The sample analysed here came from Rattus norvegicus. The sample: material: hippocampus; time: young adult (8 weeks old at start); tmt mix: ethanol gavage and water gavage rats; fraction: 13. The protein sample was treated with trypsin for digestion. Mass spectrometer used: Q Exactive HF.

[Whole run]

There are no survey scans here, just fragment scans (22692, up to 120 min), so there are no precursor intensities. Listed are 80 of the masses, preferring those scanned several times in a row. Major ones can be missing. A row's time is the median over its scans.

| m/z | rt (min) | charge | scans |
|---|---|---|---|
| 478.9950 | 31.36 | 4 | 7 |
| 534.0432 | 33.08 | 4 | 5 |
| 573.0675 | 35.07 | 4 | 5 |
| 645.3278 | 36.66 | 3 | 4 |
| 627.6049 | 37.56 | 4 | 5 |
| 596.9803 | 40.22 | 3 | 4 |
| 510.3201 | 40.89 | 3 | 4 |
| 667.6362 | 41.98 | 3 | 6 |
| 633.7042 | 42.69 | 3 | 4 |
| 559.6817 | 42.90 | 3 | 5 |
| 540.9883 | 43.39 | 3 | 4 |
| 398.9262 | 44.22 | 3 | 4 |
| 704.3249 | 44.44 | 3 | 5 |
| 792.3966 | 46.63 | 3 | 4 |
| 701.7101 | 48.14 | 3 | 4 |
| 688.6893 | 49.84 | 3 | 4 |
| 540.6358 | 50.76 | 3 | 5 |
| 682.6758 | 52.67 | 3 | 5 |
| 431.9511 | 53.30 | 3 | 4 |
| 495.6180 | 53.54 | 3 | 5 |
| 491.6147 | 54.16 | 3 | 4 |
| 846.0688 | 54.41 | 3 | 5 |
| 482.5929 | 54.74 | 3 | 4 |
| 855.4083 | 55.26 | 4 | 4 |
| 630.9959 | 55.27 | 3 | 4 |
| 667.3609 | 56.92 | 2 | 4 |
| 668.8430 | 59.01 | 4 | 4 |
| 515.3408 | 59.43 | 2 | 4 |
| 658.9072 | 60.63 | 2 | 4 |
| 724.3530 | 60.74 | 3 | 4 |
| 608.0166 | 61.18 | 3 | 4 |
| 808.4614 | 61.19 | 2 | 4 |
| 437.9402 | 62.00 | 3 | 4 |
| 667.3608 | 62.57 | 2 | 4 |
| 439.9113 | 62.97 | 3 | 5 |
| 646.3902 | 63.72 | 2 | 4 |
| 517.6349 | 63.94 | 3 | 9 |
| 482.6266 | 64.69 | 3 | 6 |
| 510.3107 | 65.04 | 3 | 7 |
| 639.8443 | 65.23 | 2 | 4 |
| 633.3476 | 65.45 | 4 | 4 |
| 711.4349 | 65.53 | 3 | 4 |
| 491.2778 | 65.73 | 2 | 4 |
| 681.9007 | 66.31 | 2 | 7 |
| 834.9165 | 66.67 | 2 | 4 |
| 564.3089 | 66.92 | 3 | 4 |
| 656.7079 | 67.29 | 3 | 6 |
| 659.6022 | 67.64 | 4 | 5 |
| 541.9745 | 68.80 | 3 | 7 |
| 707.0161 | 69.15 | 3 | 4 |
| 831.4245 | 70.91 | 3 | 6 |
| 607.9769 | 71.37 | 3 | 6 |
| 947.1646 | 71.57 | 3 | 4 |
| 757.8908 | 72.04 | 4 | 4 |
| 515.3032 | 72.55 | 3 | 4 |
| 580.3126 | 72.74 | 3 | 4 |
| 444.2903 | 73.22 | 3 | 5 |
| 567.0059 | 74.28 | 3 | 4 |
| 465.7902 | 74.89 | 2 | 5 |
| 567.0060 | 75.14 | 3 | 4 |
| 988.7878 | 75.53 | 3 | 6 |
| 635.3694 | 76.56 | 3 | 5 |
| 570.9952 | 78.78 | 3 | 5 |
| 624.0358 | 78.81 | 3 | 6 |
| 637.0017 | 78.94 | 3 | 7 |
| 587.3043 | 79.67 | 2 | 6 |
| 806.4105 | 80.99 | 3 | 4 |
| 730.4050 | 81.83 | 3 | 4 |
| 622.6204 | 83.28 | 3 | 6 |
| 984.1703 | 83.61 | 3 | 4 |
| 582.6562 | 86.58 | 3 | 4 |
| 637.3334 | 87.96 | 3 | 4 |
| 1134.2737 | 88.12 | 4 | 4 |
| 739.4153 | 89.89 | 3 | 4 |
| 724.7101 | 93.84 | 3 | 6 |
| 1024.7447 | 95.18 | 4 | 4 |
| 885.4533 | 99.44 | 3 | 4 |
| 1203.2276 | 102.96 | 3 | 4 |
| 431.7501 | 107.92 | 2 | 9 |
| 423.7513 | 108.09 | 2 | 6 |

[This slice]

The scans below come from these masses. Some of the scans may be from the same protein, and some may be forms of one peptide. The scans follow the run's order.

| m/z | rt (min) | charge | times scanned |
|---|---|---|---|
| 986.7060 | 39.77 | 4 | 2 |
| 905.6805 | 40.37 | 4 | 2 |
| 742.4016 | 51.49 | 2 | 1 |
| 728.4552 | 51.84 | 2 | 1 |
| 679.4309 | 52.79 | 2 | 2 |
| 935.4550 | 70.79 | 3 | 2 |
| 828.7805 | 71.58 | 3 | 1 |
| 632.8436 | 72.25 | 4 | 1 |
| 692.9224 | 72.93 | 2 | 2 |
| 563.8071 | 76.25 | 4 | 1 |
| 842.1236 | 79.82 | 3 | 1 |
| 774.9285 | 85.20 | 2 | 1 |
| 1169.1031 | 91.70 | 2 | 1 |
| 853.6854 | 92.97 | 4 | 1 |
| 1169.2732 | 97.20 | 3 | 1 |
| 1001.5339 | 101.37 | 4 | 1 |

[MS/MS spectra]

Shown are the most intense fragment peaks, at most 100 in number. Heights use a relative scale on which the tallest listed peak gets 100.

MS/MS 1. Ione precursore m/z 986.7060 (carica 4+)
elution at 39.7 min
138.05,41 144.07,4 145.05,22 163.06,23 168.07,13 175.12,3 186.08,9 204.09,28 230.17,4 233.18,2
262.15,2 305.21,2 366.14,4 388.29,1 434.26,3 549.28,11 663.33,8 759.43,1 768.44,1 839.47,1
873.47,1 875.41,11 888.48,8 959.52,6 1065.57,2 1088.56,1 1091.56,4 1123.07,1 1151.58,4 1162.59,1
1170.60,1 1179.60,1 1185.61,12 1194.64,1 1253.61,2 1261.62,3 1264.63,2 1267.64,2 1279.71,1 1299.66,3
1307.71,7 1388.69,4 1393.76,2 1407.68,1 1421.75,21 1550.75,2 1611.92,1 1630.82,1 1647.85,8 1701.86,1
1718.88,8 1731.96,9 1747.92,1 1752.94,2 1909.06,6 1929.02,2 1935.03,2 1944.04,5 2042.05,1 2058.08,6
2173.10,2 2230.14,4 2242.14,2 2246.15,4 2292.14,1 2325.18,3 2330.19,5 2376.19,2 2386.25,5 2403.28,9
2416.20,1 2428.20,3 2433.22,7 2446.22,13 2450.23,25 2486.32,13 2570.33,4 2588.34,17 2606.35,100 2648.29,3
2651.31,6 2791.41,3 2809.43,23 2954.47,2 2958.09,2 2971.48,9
Putative peptide: [TMTpro]-EDNPDK[TMTpro]NPEAPLN[Glycan:HexNAc2Hex7]VSR (strong, 90%)
Fragment assignments: HexNAc fragment 138.05, HexNAc fragment 144.07, HexNAc-2H2O 168.07, y_1 175.12, HexNAc-H2O 186.08, HexNAc 204.09, y_2 262.15, whole tag 305.21, HexHexNAc 366.14, b_1 434.26, b_2 549.28, b_3 663.33, internal NPDK[TMTpro] 759.43, b_5 875.41, a_6 1279.71, b_6 1307.71, a_7 1393.76, b_7 1421.75, b_9-NH3 1630.82, b_9 1647.85, b_10-NH3 1701.86, b_10 1718.88, b_12 1929.02, Y0 2403.28, Y1 2606.35, Y2 2809.43, Y3 2971.48

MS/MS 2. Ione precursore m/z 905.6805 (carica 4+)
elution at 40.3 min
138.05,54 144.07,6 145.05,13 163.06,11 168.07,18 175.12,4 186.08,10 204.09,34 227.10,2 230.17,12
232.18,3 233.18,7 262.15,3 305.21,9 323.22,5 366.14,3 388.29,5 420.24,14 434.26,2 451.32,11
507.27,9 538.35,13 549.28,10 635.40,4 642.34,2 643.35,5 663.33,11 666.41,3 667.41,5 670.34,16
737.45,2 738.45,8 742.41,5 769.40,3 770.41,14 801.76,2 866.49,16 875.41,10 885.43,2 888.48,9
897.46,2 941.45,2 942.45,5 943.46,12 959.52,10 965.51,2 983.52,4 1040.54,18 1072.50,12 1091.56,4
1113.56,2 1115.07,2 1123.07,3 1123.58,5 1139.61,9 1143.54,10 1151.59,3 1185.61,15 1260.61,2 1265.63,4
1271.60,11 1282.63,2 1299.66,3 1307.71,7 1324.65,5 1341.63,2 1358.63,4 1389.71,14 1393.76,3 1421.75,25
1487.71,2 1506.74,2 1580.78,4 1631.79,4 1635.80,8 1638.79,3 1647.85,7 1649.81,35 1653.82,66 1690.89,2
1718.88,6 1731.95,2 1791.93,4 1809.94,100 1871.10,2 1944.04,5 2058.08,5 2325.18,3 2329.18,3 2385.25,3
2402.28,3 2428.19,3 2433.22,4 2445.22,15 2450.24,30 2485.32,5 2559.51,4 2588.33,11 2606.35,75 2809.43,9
Putative peptide: [TMTpro]-EDNPDK[TMTpro]NPEAPLN[Glycan:HexNAc2Hex5]VSR (strong, 90%)
Fragment assignments: HexNAc fragment 138.05, HexNAc fragment 144.07, HexNAc-2H2O 168.07, y_1 175.12, HexNAc-H2O 186.08, HexNAc 204.09, y_2 262.15, whole tag 305.21, HexHexNAc 366.14, b_1 434.26, b_2 549.28, b_3 663.33, Y0+++ 801.76, b_5 875.41, y_9-NH3 965.51, b_6 1307.71, a_7 1393.76, b_7 1421.75, b_9 1647.85, a_10 1690.89, b_10 1718.88, Y1 2606.35, Y2 2809.43

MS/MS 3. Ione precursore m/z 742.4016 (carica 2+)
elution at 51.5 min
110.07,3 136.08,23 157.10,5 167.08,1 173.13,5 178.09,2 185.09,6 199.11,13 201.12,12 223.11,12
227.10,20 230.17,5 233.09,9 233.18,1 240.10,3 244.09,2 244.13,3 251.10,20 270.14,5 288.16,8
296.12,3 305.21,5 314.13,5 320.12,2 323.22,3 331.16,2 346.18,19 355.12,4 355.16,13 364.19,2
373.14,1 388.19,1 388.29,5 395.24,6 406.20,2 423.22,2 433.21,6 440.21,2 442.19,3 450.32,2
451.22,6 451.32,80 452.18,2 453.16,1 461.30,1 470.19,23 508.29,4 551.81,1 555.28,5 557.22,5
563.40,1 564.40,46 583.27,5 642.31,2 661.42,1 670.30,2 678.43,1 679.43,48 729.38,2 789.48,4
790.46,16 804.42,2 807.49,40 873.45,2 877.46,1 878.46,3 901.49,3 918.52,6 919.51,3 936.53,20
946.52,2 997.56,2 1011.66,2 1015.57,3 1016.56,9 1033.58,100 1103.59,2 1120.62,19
Putative peptide: YSLSPEQDIK[TMTpro] (very strong, 99%)
Fragment assignments: Y immonium 136.08, internal SP-CO 157.10, internal SP-H2O 167.08, internal SL-CO 173.13, internal SP 185.09, internal PE-CO 199.11, internal SL 201.12, a_2 223.11, internal PE 227.10, b_2-H2O 233.09, internal QD 244.09, b_2 251.10, internal SLS-H2O 270.14, internal SLS 288.16, internal SPE-H2O 296.12, whole tag 305.21, internal SPE 314.13, b_3-H2O 346.18, internal EQD-H2O 355.12, internal PEQ 355.16, b_3 364.19, internal EQD 373.14, a_4 423.22, b_4-H2O 433.21, internal SPEQ 442.19, b_4 451.22, y_1 451.32, internal PEQD 470.19, y_6-H2O++ 508.29, y_7-H2O++ 551.81, y_2 564.40, internal PEQDI 583.27, y_3-H2O 661.42, y_3 679.43, y_4-H2O 789.48, y_4-NH3 790.46, y_4 807.49, y_5-H2O 918.52, y_5-NH3 919.51, y_5 936.53, y_6-H2O 1015.57, y_6-NH3 1016.56, y_6 1033.58, y_7-NH3 1103.59, y_7 1120.62

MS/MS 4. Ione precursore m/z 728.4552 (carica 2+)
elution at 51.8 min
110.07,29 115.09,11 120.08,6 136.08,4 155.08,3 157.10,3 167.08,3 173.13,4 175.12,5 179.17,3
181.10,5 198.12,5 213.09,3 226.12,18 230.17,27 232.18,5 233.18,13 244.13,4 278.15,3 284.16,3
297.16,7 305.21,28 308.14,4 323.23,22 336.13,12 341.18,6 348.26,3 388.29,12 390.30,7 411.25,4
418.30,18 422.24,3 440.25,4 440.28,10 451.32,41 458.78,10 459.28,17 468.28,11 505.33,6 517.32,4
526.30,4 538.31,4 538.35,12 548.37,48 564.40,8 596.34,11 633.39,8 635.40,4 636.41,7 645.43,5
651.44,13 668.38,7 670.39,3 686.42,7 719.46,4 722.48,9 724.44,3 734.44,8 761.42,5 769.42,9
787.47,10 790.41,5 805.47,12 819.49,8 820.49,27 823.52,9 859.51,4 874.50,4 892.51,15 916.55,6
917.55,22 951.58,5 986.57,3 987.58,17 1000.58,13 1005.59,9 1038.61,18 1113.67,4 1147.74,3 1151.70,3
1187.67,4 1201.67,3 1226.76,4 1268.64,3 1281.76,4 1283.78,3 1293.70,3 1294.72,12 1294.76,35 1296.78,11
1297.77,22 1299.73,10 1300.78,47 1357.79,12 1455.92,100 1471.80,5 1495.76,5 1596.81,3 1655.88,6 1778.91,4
Putative peptide: [TMTpro]-LSQTASLK[TMTpro] (very strong, 99%)
Fragment assignments: whole tag 305.21, a_1 390.30, b_1 418.30, y_1 451.32, b_2 505.33, y_2 564.40, b_3 633.39, y_3 651.44, precursor-H2O++ 719.46, y_4 722.48, b_4 734.44, b_5-H2O 787.47, b_5 805.47, y_5 823.52, b_6-H2O 874.50, b_6 892.51, y_6 951.58, b_7-H2O 987.58, b_7 1005.59, y_7 1038.61

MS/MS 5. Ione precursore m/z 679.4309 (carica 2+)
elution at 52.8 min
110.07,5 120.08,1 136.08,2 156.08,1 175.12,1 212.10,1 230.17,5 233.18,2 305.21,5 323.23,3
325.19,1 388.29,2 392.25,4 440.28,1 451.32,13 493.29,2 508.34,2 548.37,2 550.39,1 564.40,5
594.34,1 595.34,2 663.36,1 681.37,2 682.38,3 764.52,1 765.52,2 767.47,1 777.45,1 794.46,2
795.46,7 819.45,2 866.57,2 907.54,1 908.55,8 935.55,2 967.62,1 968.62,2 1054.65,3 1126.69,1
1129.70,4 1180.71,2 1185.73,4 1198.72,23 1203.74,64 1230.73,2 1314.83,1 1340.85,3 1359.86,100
Putative peptide: [TMTpro]-STTSLLK[TMTpro] (strong, 85%) / something else (very weak, 15%)
Fragment assignments: whole tag 305.21, b_1 392.25, y_1 451.32, b_2 493.29, y_2 564.40, b_3 594.34, b_4-H2O 663.36, b_4 681.37, y_4 764.52, b_5 794.46, b_6 907.54

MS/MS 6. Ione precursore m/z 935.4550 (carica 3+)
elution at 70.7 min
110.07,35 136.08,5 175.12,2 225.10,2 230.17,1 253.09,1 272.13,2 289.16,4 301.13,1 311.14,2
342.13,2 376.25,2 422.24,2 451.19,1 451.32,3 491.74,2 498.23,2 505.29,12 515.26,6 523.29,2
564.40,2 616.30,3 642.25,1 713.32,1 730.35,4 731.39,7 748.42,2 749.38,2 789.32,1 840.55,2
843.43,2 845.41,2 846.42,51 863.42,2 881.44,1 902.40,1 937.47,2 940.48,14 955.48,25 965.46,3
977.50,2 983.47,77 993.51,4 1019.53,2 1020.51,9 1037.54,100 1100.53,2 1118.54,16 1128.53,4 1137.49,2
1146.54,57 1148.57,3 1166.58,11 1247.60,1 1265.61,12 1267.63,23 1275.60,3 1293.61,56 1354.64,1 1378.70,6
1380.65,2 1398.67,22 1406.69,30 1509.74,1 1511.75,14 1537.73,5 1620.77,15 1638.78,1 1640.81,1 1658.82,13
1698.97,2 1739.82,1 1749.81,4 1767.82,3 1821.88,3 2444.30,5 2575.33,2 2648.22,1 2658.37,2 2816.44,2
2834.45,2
Putative peptide: [TMTpro]-AEPEDHYFLMTEPPLNTPENR (very strong, 99%)
Fragment assignments: H immonium 110.07, Y immonium 136.08, y_1 175.12, internal DH-CO 225.10, internal DH 253.09, y_2-NH3 272.13, y_2 289.16, internal HY 301.13, internal YF 311.14, internal PED 342.13, b_1 376.25, internal PPLN 422.24, y_4-NH3 498.23, b_2 505.29, y_4 515.26, internal PPLNT 523.29, y_5 616.30, internal PEDHY 642.25, y_6-NH3 713.32, y_6 730.35, b_4 731.39, internal PEDHYF 789.32, y_7 843.43, b_5 846.42, y_8 940.48, a_6 955.48, b_6-H2O 965.46, b_6 983.47, y_9-H2O 1019.53, y_9-NH3 1020.51, y_9 1037.54, a_7 1118.54, b_7-H2O 1128.53, b_7 1146.54, y_10-H2O 1148.57, y_10 1166.58, a_8 1265.61, y_11 1267.63, b_8-H2O 1275.60, b_8 1293.61, a_9 1378.70, y_12-H2O 1380.65, y_12 1398.67, b_9 1406.69, a_10 1509.74, y_13 1511.75, b_10 1537.73, b_11-H2O 1620.77, b_11 1638.78, y_14-H2O 1640.81, y_14 1658.82, a_12 1739.82, b_12-H2O 1749.81, b_12 1767.82, y_15 1821.88

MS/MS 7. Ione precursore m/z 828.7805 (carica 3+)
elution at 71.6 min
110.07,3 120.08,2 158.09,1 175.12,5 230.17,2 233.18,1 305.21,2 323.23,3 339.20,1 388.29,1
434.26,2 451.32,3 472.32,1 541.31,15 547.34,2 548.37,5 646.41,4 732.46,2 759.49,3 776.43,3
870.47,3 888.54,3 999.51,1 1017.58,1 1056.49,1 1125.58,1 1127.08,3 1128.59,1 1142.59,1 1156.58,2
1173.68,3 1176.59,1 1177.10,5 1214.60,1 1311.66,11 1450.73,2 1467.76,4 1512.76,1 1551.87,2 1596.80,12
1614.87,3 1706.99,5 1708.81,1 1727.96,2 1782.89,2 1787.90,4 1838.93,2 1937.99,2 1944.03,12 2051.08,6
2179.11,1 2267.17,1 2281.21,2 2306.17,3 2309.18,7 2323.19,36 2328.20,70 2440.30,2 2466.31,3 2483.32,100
Putative peptide: [TMTpro]-EIVIEERPSQELTDLN[Ammonia-loss]GVR (moderate, 70%) / something else (very weak, 30%)
Fragment assignments: y_1-NH3 158.09, y_1 175.12, whole tag 305.21, b_1 434.26, y_5 541.31, b_2 547.34, b_3 646.41, b_4 759.49, y_8 870.47, b_5 888.54, y_9 999.51, b_6 1017.58, b_7 1173.68, y_11 1214.60, y_12 1311.66, y_13-NH3 1450.73, y_13 1467.76, y_14 1596.80, b_11 1614.87, y_15-NH3 1708.81, b_12 1727.96, y_16 1838.93, y_17 1937.99, b_14 1944.03, y_18 2051.08

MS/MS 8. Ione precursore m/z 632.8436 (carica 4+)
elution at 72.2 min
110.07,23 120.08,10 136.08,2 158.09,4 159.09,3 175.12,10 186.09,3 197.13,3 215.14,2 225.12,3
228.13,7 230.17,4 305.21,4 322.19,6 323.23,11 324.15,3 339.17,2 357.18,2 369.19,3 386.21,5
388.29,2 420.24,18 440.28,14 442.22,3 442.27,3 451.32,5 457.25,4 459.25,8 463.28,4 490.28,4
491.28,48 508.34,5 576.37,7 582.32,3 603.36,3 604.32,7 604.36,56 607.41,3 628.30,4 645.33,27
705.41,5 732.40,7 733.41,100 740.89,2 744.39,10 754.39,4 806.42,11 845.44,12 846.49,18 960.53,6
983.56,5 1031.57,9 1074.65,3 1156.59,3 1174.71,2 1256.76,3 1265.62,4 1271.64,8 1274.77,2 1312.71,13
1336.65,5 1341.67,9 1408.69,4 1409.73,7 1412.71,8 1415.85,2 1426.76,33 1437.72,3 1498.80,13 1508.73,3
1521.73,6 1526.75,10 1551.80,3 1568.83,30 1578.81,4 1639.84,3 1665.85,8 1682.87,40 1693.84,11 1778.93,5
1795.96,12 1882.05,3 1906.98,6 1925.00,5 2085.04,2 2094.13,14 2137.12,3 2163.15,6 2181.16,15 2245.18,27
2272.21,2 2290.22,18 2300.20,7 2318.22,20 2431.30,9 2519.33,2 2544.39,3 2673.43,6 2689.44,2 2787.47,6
Putative peptide: [TMTpro]-LADELNPLNASQEIELALDR (strong, 90%)
Fragment assignments: y_1-NH3 158.09, y_1 175.12, whole tag 305.21, internal ELN-H2O 339.17, internal ELN 357.18, a_3 576.37, b_3 604.36, a_4 705.41, b_4 733.41, b_5 846.49, b_6 960.53, y_10-NH3 1156.59, y_12-NH3 1341.67, y_14-NH3 1551.80, y_14 1568.83, y_15-NH3 1665.85, y_15 1682.87, y_16-NH3 1778.93, y_16 1795.96, y_17-H2O 1906.98, y_17 1925.00

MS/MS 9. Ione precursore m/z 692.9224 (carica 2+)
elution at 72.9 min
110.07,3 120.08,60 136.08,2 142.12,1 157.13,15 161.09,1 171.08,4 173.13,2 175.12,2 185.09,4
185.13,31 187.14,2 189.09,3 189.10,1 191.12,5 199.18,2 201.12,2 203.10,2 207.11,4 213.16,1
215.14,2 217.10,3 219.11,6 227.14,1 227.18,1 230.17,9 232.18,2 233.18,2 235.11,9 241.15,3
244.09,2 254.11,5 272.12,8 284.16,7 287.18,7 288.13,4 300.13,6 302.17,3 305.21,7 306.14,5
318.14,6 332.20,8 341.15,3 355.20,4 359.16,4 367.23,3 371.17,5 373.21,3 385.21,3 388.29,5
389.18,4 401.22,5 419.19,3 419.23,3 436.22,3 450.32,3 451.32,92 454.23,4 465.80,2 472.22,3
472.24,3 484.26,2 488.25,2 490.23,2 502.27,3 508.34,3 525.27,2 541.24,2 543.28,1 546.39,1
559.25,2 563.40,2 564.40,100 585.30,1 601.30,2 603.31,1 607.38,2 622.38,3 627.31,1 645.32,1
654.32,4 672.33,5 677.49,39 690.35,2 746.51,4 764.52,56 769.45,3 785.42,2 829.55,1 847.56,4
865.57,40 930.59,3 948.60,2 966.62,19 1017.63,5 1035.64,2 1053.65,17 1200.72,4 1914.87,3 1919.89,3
Compared with scan 5, this peptide measures about 26.98 Da heavier. The peaks in common include scan 5's y_1, y_2 and y_4. Shifted by that mass: scan 5's b_1 to 419.23 (b_4 here).
Putative peptide: IAFSTTSLLK[TMTpro] (very strong, 99%)
Fragment assignments: F immonium 120.08, a_2 157.13, internal ST-CO 161.09, internal ST-H2O 171.08, internal SL-CO 173.13, internal TT-H2O 185.09, b_2 185.13, internal ST 189.09, internal AF-CO 191.12, internal LL-CO 199.18, internal SL 201.12, internal TT 203.10, internal FS-CO 207.11, internal FS-H2O 217.10, internal AF 219.11, internal LL 227.18, internal FS 235.11, internal TSL-H2O 284.16, internal AFS-H2O 288.13, internal TSL 302.17, whole tag 305.21, internal AFS 306.14, b_3 332.20, b_4-H2O 401.22, b_4 419.23, y_1 451.32, b_5-H2O 502.27, y_2-H2O 546.39, y_2 564.40, b_6-H2O 603.31, y_3 677.49, b_7-H2O 690.35, y_4-H2O 746.51, y_4 764.52, y_5-H2O 847.56, y_5 865.57, y_6-H2O 948.60, y_6 966.62, y_7-H2O 1035.64, y_7 1053.65, y_8 1200.72

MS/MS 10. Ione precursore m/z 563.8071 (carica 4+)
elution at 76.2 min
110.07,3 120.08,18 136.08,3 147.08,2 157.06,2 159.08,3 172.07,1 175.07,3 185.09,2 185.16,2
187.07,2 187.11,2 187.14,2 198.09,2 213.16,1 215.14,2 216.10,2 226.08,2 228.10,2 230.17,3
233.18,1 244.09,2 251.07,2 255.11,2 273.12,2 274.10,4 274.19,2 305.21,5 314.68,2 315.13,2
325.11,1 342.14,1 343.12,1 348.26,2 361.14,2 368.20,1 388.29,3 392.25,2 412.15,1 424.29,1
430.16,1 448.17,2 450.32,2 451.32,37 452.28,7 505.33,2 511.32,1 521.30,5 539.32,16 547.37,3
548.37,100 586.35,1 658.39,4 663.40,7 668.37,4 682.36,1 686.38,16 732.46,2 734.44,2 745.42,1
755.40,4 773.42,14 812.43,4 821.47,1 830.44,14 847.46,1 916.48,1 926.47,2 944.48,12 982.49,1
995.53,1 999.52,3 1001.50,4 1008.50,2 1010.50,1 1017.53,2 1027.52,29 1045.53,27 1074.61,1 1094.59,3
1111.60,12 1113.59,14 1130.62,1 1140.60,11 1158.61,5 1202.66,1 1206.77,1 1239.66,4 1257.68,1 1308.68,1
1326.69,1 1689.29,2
Putative peptide: [TMTpro]-FSFSGNTLVSSSADPK[TMTpro] (very strong, 99%)
Fragment assignments: F immonium 120.08, internal SS-CO 147.08, internal SS-H2O 157.06, internal SA 159.08, internal GN 172.07, internal SS 175.07, internal LV-CO 185.16, internal AD 187.07, internal VS 187.11, internal TL-CO 187.14, internal NT-H2O 198.09, internal LV 213.16, internal TL 215.14, internal NT 216.10, internal GNT-H2O 255.11, internal GNT 273.12, internal SAD 274.10, whole tag 305.21, internal SSAD 361.14, a_1 424.29, y_1 451.32, b_1 452.28, a_2 511.32, b_2-H2O 521.30, b_2 539.32, y_2 548.37, a_3 658.39, y_3 663.40, b_3-H2O 668.37, b_3 686.38, y_4 734.44, a_4 745.42, b_4-H2O 755.40, b_4 773.42, b_5-H2O 812.43, y_5 821.47, b_5 830.44, a_6 916.48, b_6-H2O 926.47, b_6 944.48, y_7 995.53, a_7 1017.53, b_7-H2O 1027.52, b_7 1045.53, y_8 1094.59, a_8 1130.62, b_8-H2O 1140.60, b_8 1158.61, b_9-H2O 1239.66, b_9 1257.68, b_10-H2O 1326.69

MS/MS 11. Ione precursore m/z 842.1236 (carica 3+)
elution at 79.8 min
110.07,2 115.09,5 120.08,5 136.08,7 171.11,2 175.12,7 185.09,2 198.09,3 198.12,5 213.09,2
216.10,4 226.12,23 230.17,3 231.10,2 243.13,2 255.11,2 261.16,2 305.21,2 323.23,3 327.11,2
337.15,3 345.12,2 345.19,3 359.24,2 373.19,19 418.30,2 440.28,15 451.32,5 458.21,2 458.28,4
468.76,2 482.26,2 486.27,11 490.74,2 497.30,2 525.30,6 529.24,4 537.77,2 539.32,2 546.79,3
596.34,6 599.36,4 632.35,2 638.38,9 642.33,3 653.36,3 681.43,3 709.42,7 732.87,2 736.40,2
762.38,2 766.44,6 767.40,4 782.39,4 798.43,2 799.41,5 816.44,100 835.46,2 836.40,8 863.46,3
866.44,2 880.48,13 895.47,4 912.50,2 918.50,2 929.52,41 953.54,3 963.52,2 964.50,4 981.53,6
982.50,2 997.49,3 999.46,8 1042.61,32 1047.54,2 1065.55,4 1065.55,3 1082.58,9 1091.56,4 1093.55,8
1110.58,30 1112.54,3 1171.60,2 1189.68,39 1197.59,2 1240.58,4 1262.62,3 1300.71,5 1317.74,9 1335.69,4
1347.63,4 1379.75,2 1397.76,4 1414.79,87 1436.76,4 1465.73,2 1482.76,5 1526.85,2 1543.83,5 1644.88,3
Putative peptide: [TMTpro]-LGYAGNTEPQFIIPSC[Carbamidomethyl]IAIR (very strong, 99%)
Fragment assignments: F immonium 120.08, Y immonium 136.08, y_1 175.12, internal PS 185.09, internal NT-H2O 198.09, internal PQ-CO 198.12, internal TE-H2O 213.09, internal NT 216.10, internal PQ 226.12, internal TE 231.10, internal FI 261.16, whole tag 305.21, internal PSC[Carbamidomethyl]-H2O 327.11, internal PSC[Carbamidomethyl] 345.12, y_3 359.24, internal PQF 373.19, b_1 418.30, internal IPSC[Carbamidomethyl] 458.21, internal PQFI 486.27, internal PSC[Carbamidomethyl]IA 529.24, internal PQFII 599.36, y_5 632.35, b_3 638.38, internal PSC[Carbamidomethyl]IAI 642.33, a_4 681.43, b_4 709.42, b_5 766.44, y_7-H2O 798.43, y_7-NH3 799.41, y_7 816.44, b_6-NH3 863.46, b_6 880.48, y_8-NH3 912.50, y_8 929.52, a_7 953.54, b_7-H2O 963.52, b_7-NH3 964.50, b_7 981.53, y_9 1042.61, a_8 1082.58, b_8-NH3 1093.55, b_8 1110.58, y_10 1189.68, y_11-NH3 1300.71, y_11 1317.74, b_10 1335.69, y_12-NH3 1397.76, y_12 1414.79, b_11-NH3 1465.73, b_11 1482.76, y_13 1543.83, y_14 1644.88

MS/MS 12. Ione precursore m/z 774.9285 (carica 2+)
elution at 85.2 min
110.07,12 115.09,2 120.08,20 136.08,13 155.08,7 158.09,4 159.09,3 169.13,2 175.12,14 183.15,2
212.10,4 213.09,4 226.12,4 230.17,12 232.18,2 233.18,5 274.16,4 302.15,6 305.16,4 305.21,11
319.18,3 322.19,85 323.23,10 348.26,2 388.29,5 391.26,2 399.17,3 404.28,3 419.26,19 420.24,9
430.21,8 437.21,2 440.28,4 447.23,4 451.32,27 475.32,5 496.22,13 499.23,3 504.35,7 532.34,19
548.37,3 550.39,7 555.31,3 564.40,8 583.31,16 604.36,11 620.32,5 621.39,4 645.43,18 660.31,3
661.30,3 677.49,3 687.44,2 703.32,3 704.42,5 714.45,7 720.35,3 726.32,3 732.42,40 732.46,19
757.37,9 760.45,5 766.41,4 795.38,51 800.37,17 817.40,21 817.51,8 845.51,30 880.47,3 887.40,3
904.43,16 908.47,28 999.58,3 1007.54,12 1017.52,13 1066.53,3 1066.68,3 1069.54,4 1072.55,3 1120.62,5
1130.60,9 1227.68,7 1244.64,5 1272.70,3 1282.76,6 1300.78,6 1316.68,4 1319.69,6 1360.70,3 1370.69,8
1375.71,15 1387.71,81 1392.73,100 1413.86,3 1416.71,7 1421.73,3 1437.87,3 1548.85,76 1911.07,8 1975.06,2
Putative peptide: [TMTpro]-NIISPPWDFR (very strong, 99%)
Fragment assignments: F immonium 120.08, y_1-NH3 158.09, W immonium 159.09, y_1 175.12, y_2-NH3 305.16, whole tag 305.21, y_2 322.19, a_1 391.26, internal PWD 399.17, b_1 419.26, y_3 437.21, internal PPWD 496.22, a_2 504.35, b_2 532.34, b_3 645.43, y_5-NH3 703.32, b_4-H2O 714.45, y_5 720.35, b_4 732.46, precursor-NH3++ 766.41, y_6-NH3 800.37, y_6 817.40, y_7-NH3 887.40, y_7 904.43, y_8 1017.52, y_9 1130.60, b_8 1227.68, precursor 1548.85

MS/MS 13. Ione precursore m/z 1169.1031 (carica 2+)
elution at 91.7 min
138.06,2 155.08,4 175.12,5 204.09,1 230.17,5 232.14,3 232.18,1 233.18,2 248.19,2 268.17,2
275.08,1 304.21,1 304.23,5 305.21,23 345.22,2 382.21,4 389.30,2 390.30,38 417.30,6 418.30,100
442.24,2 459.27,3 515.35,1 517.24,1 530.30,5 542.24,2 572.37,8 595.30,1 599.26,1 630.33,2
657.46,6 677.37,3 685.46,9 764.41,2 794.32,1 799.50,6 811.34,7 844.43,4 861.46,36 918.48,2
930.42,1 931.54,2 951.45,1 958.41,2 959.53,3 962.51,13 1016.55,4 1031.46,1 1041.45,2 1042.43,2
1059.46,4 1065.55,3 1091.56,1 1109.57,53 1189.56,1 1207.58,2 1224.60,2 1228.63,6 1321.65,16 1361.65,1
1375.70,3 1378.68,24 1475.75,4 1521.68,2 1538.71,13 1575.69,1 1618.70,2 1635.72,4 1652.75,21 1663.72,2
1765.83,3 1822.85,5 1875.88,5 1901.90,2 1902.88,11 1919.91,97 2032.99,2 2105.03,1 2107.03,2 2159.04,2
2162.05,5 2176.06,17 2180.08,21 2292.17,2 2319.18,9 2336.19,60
Putative peptide: [TMTpro]-LPGINC[Carbamidomethyl]GPDFTPSFANLGR (very strong, 99%)
Fragment assignments: internal PG 155.08, y_1 175.12, y_2 232.14, internal PGI 268.17, internal NC[Carbamidomethyl] 275.08, whole tag 305.21, y_3 345.22, internal PGIN 382.21, a_1 390.30, b_1 418.30, y_4-NH3 442.24, y_4 459.27, b_2 515.35, internal PSFAN 517.24, y_5 530.30, internal PGINC[Carbamidomethyl] 542.24, b_3 572.37, internal PGINC[Carbamidomethyl]G 599.26, internal PSFANL 630.33, a_4 657.46, y_6 677.37, b_4 685.46, y_7 764.41, b_5 799.50, y_8-NH3 844.43, y_8 861.46, a_6 931.54, y_18-H2O++ 951.45, b_6 959.53, y_9 962.51, b_7 1016.55, y_10-H2O 1091.56, y_10 1109.57, y_11-NH3 1207.58, y_11 1224.60, b_9 1228.63, y_12 1321.65, y_13-NH3 1361.65, b_10 1375.70, y_13 1378.68, y_14-NH3 1521.68, y_14 1538.71, y_15-NH3 1635.72, y_15 1652.75, y_16 1765.83, y_17 1822.85, y_18-H2O 1901.90, y_18-NH3 1902.88, y_18 1919.91

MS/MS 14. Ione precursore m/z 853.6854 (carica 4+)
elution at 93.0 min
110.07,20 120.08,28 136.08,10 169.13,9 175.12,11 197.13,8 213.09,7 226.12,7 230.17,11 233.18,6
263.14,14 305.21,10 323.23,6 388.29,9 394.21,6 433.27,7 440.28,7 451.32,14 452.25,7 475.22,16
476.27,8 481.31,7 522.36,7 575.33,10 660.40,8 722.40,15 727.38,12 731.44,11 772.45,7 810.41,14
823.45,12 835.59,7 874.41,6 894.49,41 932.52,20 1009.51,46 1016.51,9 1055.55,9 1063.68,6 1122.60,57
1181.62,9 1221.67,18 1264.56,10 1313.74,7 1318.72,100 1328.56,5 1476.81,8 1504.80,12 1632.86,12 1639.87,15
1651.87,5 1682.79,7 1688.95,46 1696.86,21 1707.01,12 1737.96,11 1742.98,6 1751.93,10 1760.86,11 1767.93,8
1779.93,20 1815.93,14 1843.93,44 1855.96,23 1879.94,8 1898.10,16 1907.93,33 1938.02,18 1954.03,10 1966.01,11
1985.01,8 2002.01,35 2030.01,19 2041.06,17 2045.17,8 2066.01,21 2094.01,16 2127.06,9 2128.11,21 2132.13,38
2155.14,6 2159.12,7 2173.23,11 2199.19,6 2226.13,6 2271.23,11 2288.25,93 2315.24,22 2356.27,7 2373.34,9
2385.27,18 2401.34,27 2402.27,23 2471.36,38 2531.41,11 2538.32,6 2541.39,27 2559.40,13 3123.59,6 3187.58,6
Putative peptide: [TMTpro]-M[Oxidation]FQM[Oxidation]HSDDK[TMTpro]FWPVLDATFVMVAR (very strong, 99%)
Fragment assignments: H immonium 110.07, F immonium 120.08, y_1 175.12, whole tag 305.21, b_1 452.25, y_4 476.27, y_5 575.33, y_6 722.40, b_3 727.38, b_4-CH4SO 810.41, y_7 823.45, b_4 874.41, y_8 894.49, y_9 1009.51, y_10 1122.60, y_11 1221.67, b_8-CH4SO 1264.56, y_12 1318.72, b_8 1328.56, y_13 1504.80, y_14 1651.87, b_9-CH4SO 1696.86, b_9 1760.86, b_10-CH4SO 1843.93, a_10 1879.94, b_10 1907.93, b_11-CH4SO 2030.01, a_11 2066.01, b_11 2094.01, b_12-CH4SO 2127.06, y_16 2199.19, b_13-CH4SO 2226.13, y_19 2538.32

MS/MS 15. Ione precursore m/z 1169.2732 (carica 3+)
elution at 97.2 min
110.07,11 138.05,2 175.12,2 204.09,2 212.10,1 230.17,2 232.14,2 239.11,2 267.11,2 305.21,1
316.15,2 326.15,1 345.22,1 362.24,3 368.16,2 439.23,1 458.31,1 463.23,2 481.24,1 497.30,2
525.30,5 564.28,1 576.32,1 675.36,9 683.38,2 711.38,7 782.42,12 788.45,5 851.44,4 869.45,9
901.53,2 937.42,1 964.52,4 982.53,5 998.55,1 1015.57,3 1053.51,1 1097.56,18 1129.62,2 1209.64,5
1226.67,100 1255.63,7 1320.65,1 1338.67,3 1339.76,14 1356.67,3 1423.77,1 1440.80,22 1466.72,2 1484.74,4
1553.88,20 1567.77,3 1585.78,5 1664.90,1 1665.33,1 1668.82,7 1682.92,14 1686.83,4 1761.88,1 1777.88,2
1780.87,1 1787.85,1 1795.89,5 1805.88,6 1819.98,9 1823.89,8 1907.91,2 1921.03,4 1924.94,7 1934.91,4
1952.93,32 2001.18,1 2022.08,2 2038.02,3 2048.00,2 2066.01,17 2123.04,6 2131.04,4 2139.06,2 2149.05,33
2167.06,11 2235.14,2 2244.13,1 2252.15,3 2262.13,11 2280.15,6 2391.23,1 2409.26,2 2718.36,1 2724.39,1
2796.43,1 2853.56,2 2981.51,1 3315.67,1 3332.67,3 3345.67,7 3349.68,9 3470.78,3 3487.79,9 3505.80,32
Putative peptide: [TMTpro]-GYWASLDASTQTTHELTIPNNLIGC[Carbamidomethyl]IIGR (very strong, 99%)
Fragment assignments: H immonium 110.07, y_1 175.12, internal PN 212.10, y_2 232.14, internal TH 239.11, internal HE 267.11, whole tag 305.21, internal SLD 316.15, internal PNN 326.15, y_3 345.22, b_1 362.24, internal THE 368.16, internal IPNN 439.23, y_4 458.31, internal THEL 481.24, a_2 497.30, b_2 525.30, y_6 675.36, a_3 683.38, b_3 711.38, b_4 782.42, y_7 788.45, b_5-H2O 851.44, b_5 869.45, y_8 901.53, b_6-H2O 964.52, b_6 982.53, y_9-NH3 998.55, y_9 1015.57, b_7 1097.56, y_10 1129.62, y_11-NH3 1209.64, y_11 1226.67, b_9 1255.63, b_10-H2O 1338.67, y_12 1339.76, b_10 1356.67, y_13-NH3 1423.77, y_13 1440.80, b_11-H2O 1466.72, b_11 1484.74, y_14 1553.88, b_12-H2O 1567.77, b_12 1585.78, b_13-H2O 1668.82, y_15 1682.92, b_13 1686.83, a_14 1795.89, b_14-H2O 1805.88, y_16 1819.98, b_14 1823.89, y_17 1921.03, a_15 1924.94, b_15-H2O 1934.91, b_15 1952.93, y_18 2022.08, a_16 2038.02, b_16-H2O 2048.00, b_16 2066.01, a_17 2139.06, b_17-H2O 2149.05, b_17 2167.06, a_18 2252.15, b_18-H2O 2262.13, b_18 2280.15, y_22-H2O 2391.23, y_22 2409.26, b_22 2718.36, y_25 2724.39, y_27 2981.51, precursor 3505.80

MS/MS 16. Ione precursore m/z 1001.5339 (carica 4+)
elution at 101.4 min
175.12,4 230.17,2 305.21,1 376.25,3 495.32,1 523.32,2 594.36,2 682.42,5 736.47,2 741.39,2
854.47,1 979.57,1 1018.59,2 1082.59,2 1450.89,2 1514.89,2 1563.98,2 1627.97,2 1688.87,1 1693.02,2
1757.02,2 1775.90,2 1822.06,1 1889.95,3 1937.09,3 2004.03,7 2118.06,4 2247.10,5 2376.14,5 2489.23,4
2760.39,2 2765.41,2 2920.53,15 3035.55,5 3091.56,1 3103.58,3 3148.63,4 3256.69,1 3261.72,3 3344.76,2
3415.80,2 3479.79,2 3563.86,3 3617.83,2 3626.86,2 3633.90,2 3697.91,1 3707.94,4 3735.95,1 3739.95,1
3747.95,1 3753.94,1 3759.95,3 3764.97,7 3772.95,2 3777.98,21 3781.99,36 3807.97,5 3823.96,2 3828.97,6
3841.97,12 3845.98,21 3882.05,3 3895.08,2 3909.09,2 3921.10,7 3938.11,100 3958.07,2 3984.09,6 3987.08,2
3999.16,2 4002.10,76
Putative peptide: [TMTpro]-AFAM[Oxidation]IIDK[TMTpro]LEEDINSSMTNSTAASRPPVTLR (strong, 90%)
Fragment assignments: y_1 175.12, whole tag 305.21, b_1 376.25, a_2 495.32, b_2 523.32, b_3 594.36, y_6 682.42, b_4 741.39, b_5 854.47, y_9-NH3 979.57, b_7-CH4SO 1018.59, b_7 1082.59, b_8-CH4SO 1450.89, b_8 1514.89, b_9-CH4SO 1563.98, b_9 1627.97, y_16 1688.87, b_10-CH4SO 1693.02, b_10 1757.02, y_17 1775.90, b_11-CH4SO 1822.06, y_18 1889.95, b_12-CH4SO 1937.09, y_20 2118.06, y_21 2247.10, y_22 2376.14, y_23 2489.23, y_30-CH4SO 3563.86, b_29-H2O 3697.91, b_30 3828.97

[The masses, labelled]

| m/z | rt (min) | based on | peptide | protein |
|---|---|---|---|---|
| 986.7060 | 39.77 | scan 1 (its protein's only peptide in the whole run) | [TMTpro]-EDNPDK[TMTpro]NPEAPLN[Glycan:HexNAc2Hex7]VSR | Sema7a (rests on one peptide) |
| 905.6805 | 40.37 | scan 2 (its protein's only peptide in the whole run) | [TMTpro]-EDNPDK[TMTpro]NPEAPLN[Glycan:HexNAc2Hex5]VSR | Sema7a (rests on one peptide) |
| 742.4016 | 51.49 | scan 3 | YSLSPEQDIK[TMTpro] | Acot9 |
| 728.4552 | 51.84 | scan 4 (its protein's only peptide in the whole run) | [TMTpro]-LSQTASLK[TMTpro] | Exoc2 (rests on one peptide) |
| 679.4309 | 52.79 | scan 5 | [TMTpro]-STTSLLK[TMTpro] | Acot9 |
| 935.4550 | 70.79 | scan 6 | [TMTpro]-AEPEDHYFLMTEPPLNTPENR | Actr3b |
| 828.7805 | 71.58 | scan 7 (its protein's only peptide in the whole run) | [TMTpro]-EIVIEERPSQELTDLN[Ammonia-loss]GVR (uncertain) | Mri1, if the peptide is right (rests on one peptide) |
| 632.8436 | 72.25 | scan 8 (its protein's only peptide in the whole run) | [TMTpro]-LADELNPLNASQEIELALDR | Ints15 (rests on one peptide) |
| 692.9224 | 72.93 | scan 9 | IAFSTTSLLK[TMTpro] | Acot9 |
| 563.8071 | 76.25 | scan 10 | [TMTpro]-FSFSGNTLVSSSADPK[TMTpro] | Ganab |
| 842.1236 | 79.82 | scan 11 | [TMTpro]-LGYAGNTEPQFIIPSC[Carbamidomethyl]IAIR | Actr3b |
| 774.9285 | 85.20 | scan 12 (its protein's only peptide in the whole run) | [TMTpro]-NIISPPWDFR | Cdc16 (rests on one peptide) |
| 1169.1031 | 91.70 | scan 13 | [TMTpro]-LPGINC[Carbamidomethyl]GPDFTPSFANLGR | Eif4g1 |
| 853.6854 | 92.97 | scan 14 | [TMTpro]-M[Oxidation]FQM[Oxidation]HSDDK[TMTpro]FWPVLDATFVMVAR | Acot9 |
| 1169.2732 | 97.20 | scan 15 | [TMTpro]-GYWASLDASTQTTHELTIPNNLIGC[Carbamidomethyl]IIGR | Pcbp1 |
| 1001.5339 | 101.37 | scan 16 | [TMTpro]-AFAM[Oxidation]IIDK[TMTpro]LEEDINSSMTNSTAASRPPVTLR | Pcbp1 |

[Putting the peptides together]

- Scans 3, 5, 9 and 14: 4 peptides of Acyl-CoA thioesterase 9 (Acot9, Q5U2X8). These scans cover residues 156-165, 184-206 and 241-250 of its 439 residues.
- Scans 6 and 11: 2 peptides of Actin related protein 3B (Actr3b, A0ABK0M016). These scans cover residues 47-66 and 131-151 of its 446 residues.
- Scans 15 and 16: 2 peptides of Poly(rC) binding protein 1 (Pcbp1, A0A8I6AH91). These scans cover residues 71-101 and 269-297 of its 356 residues.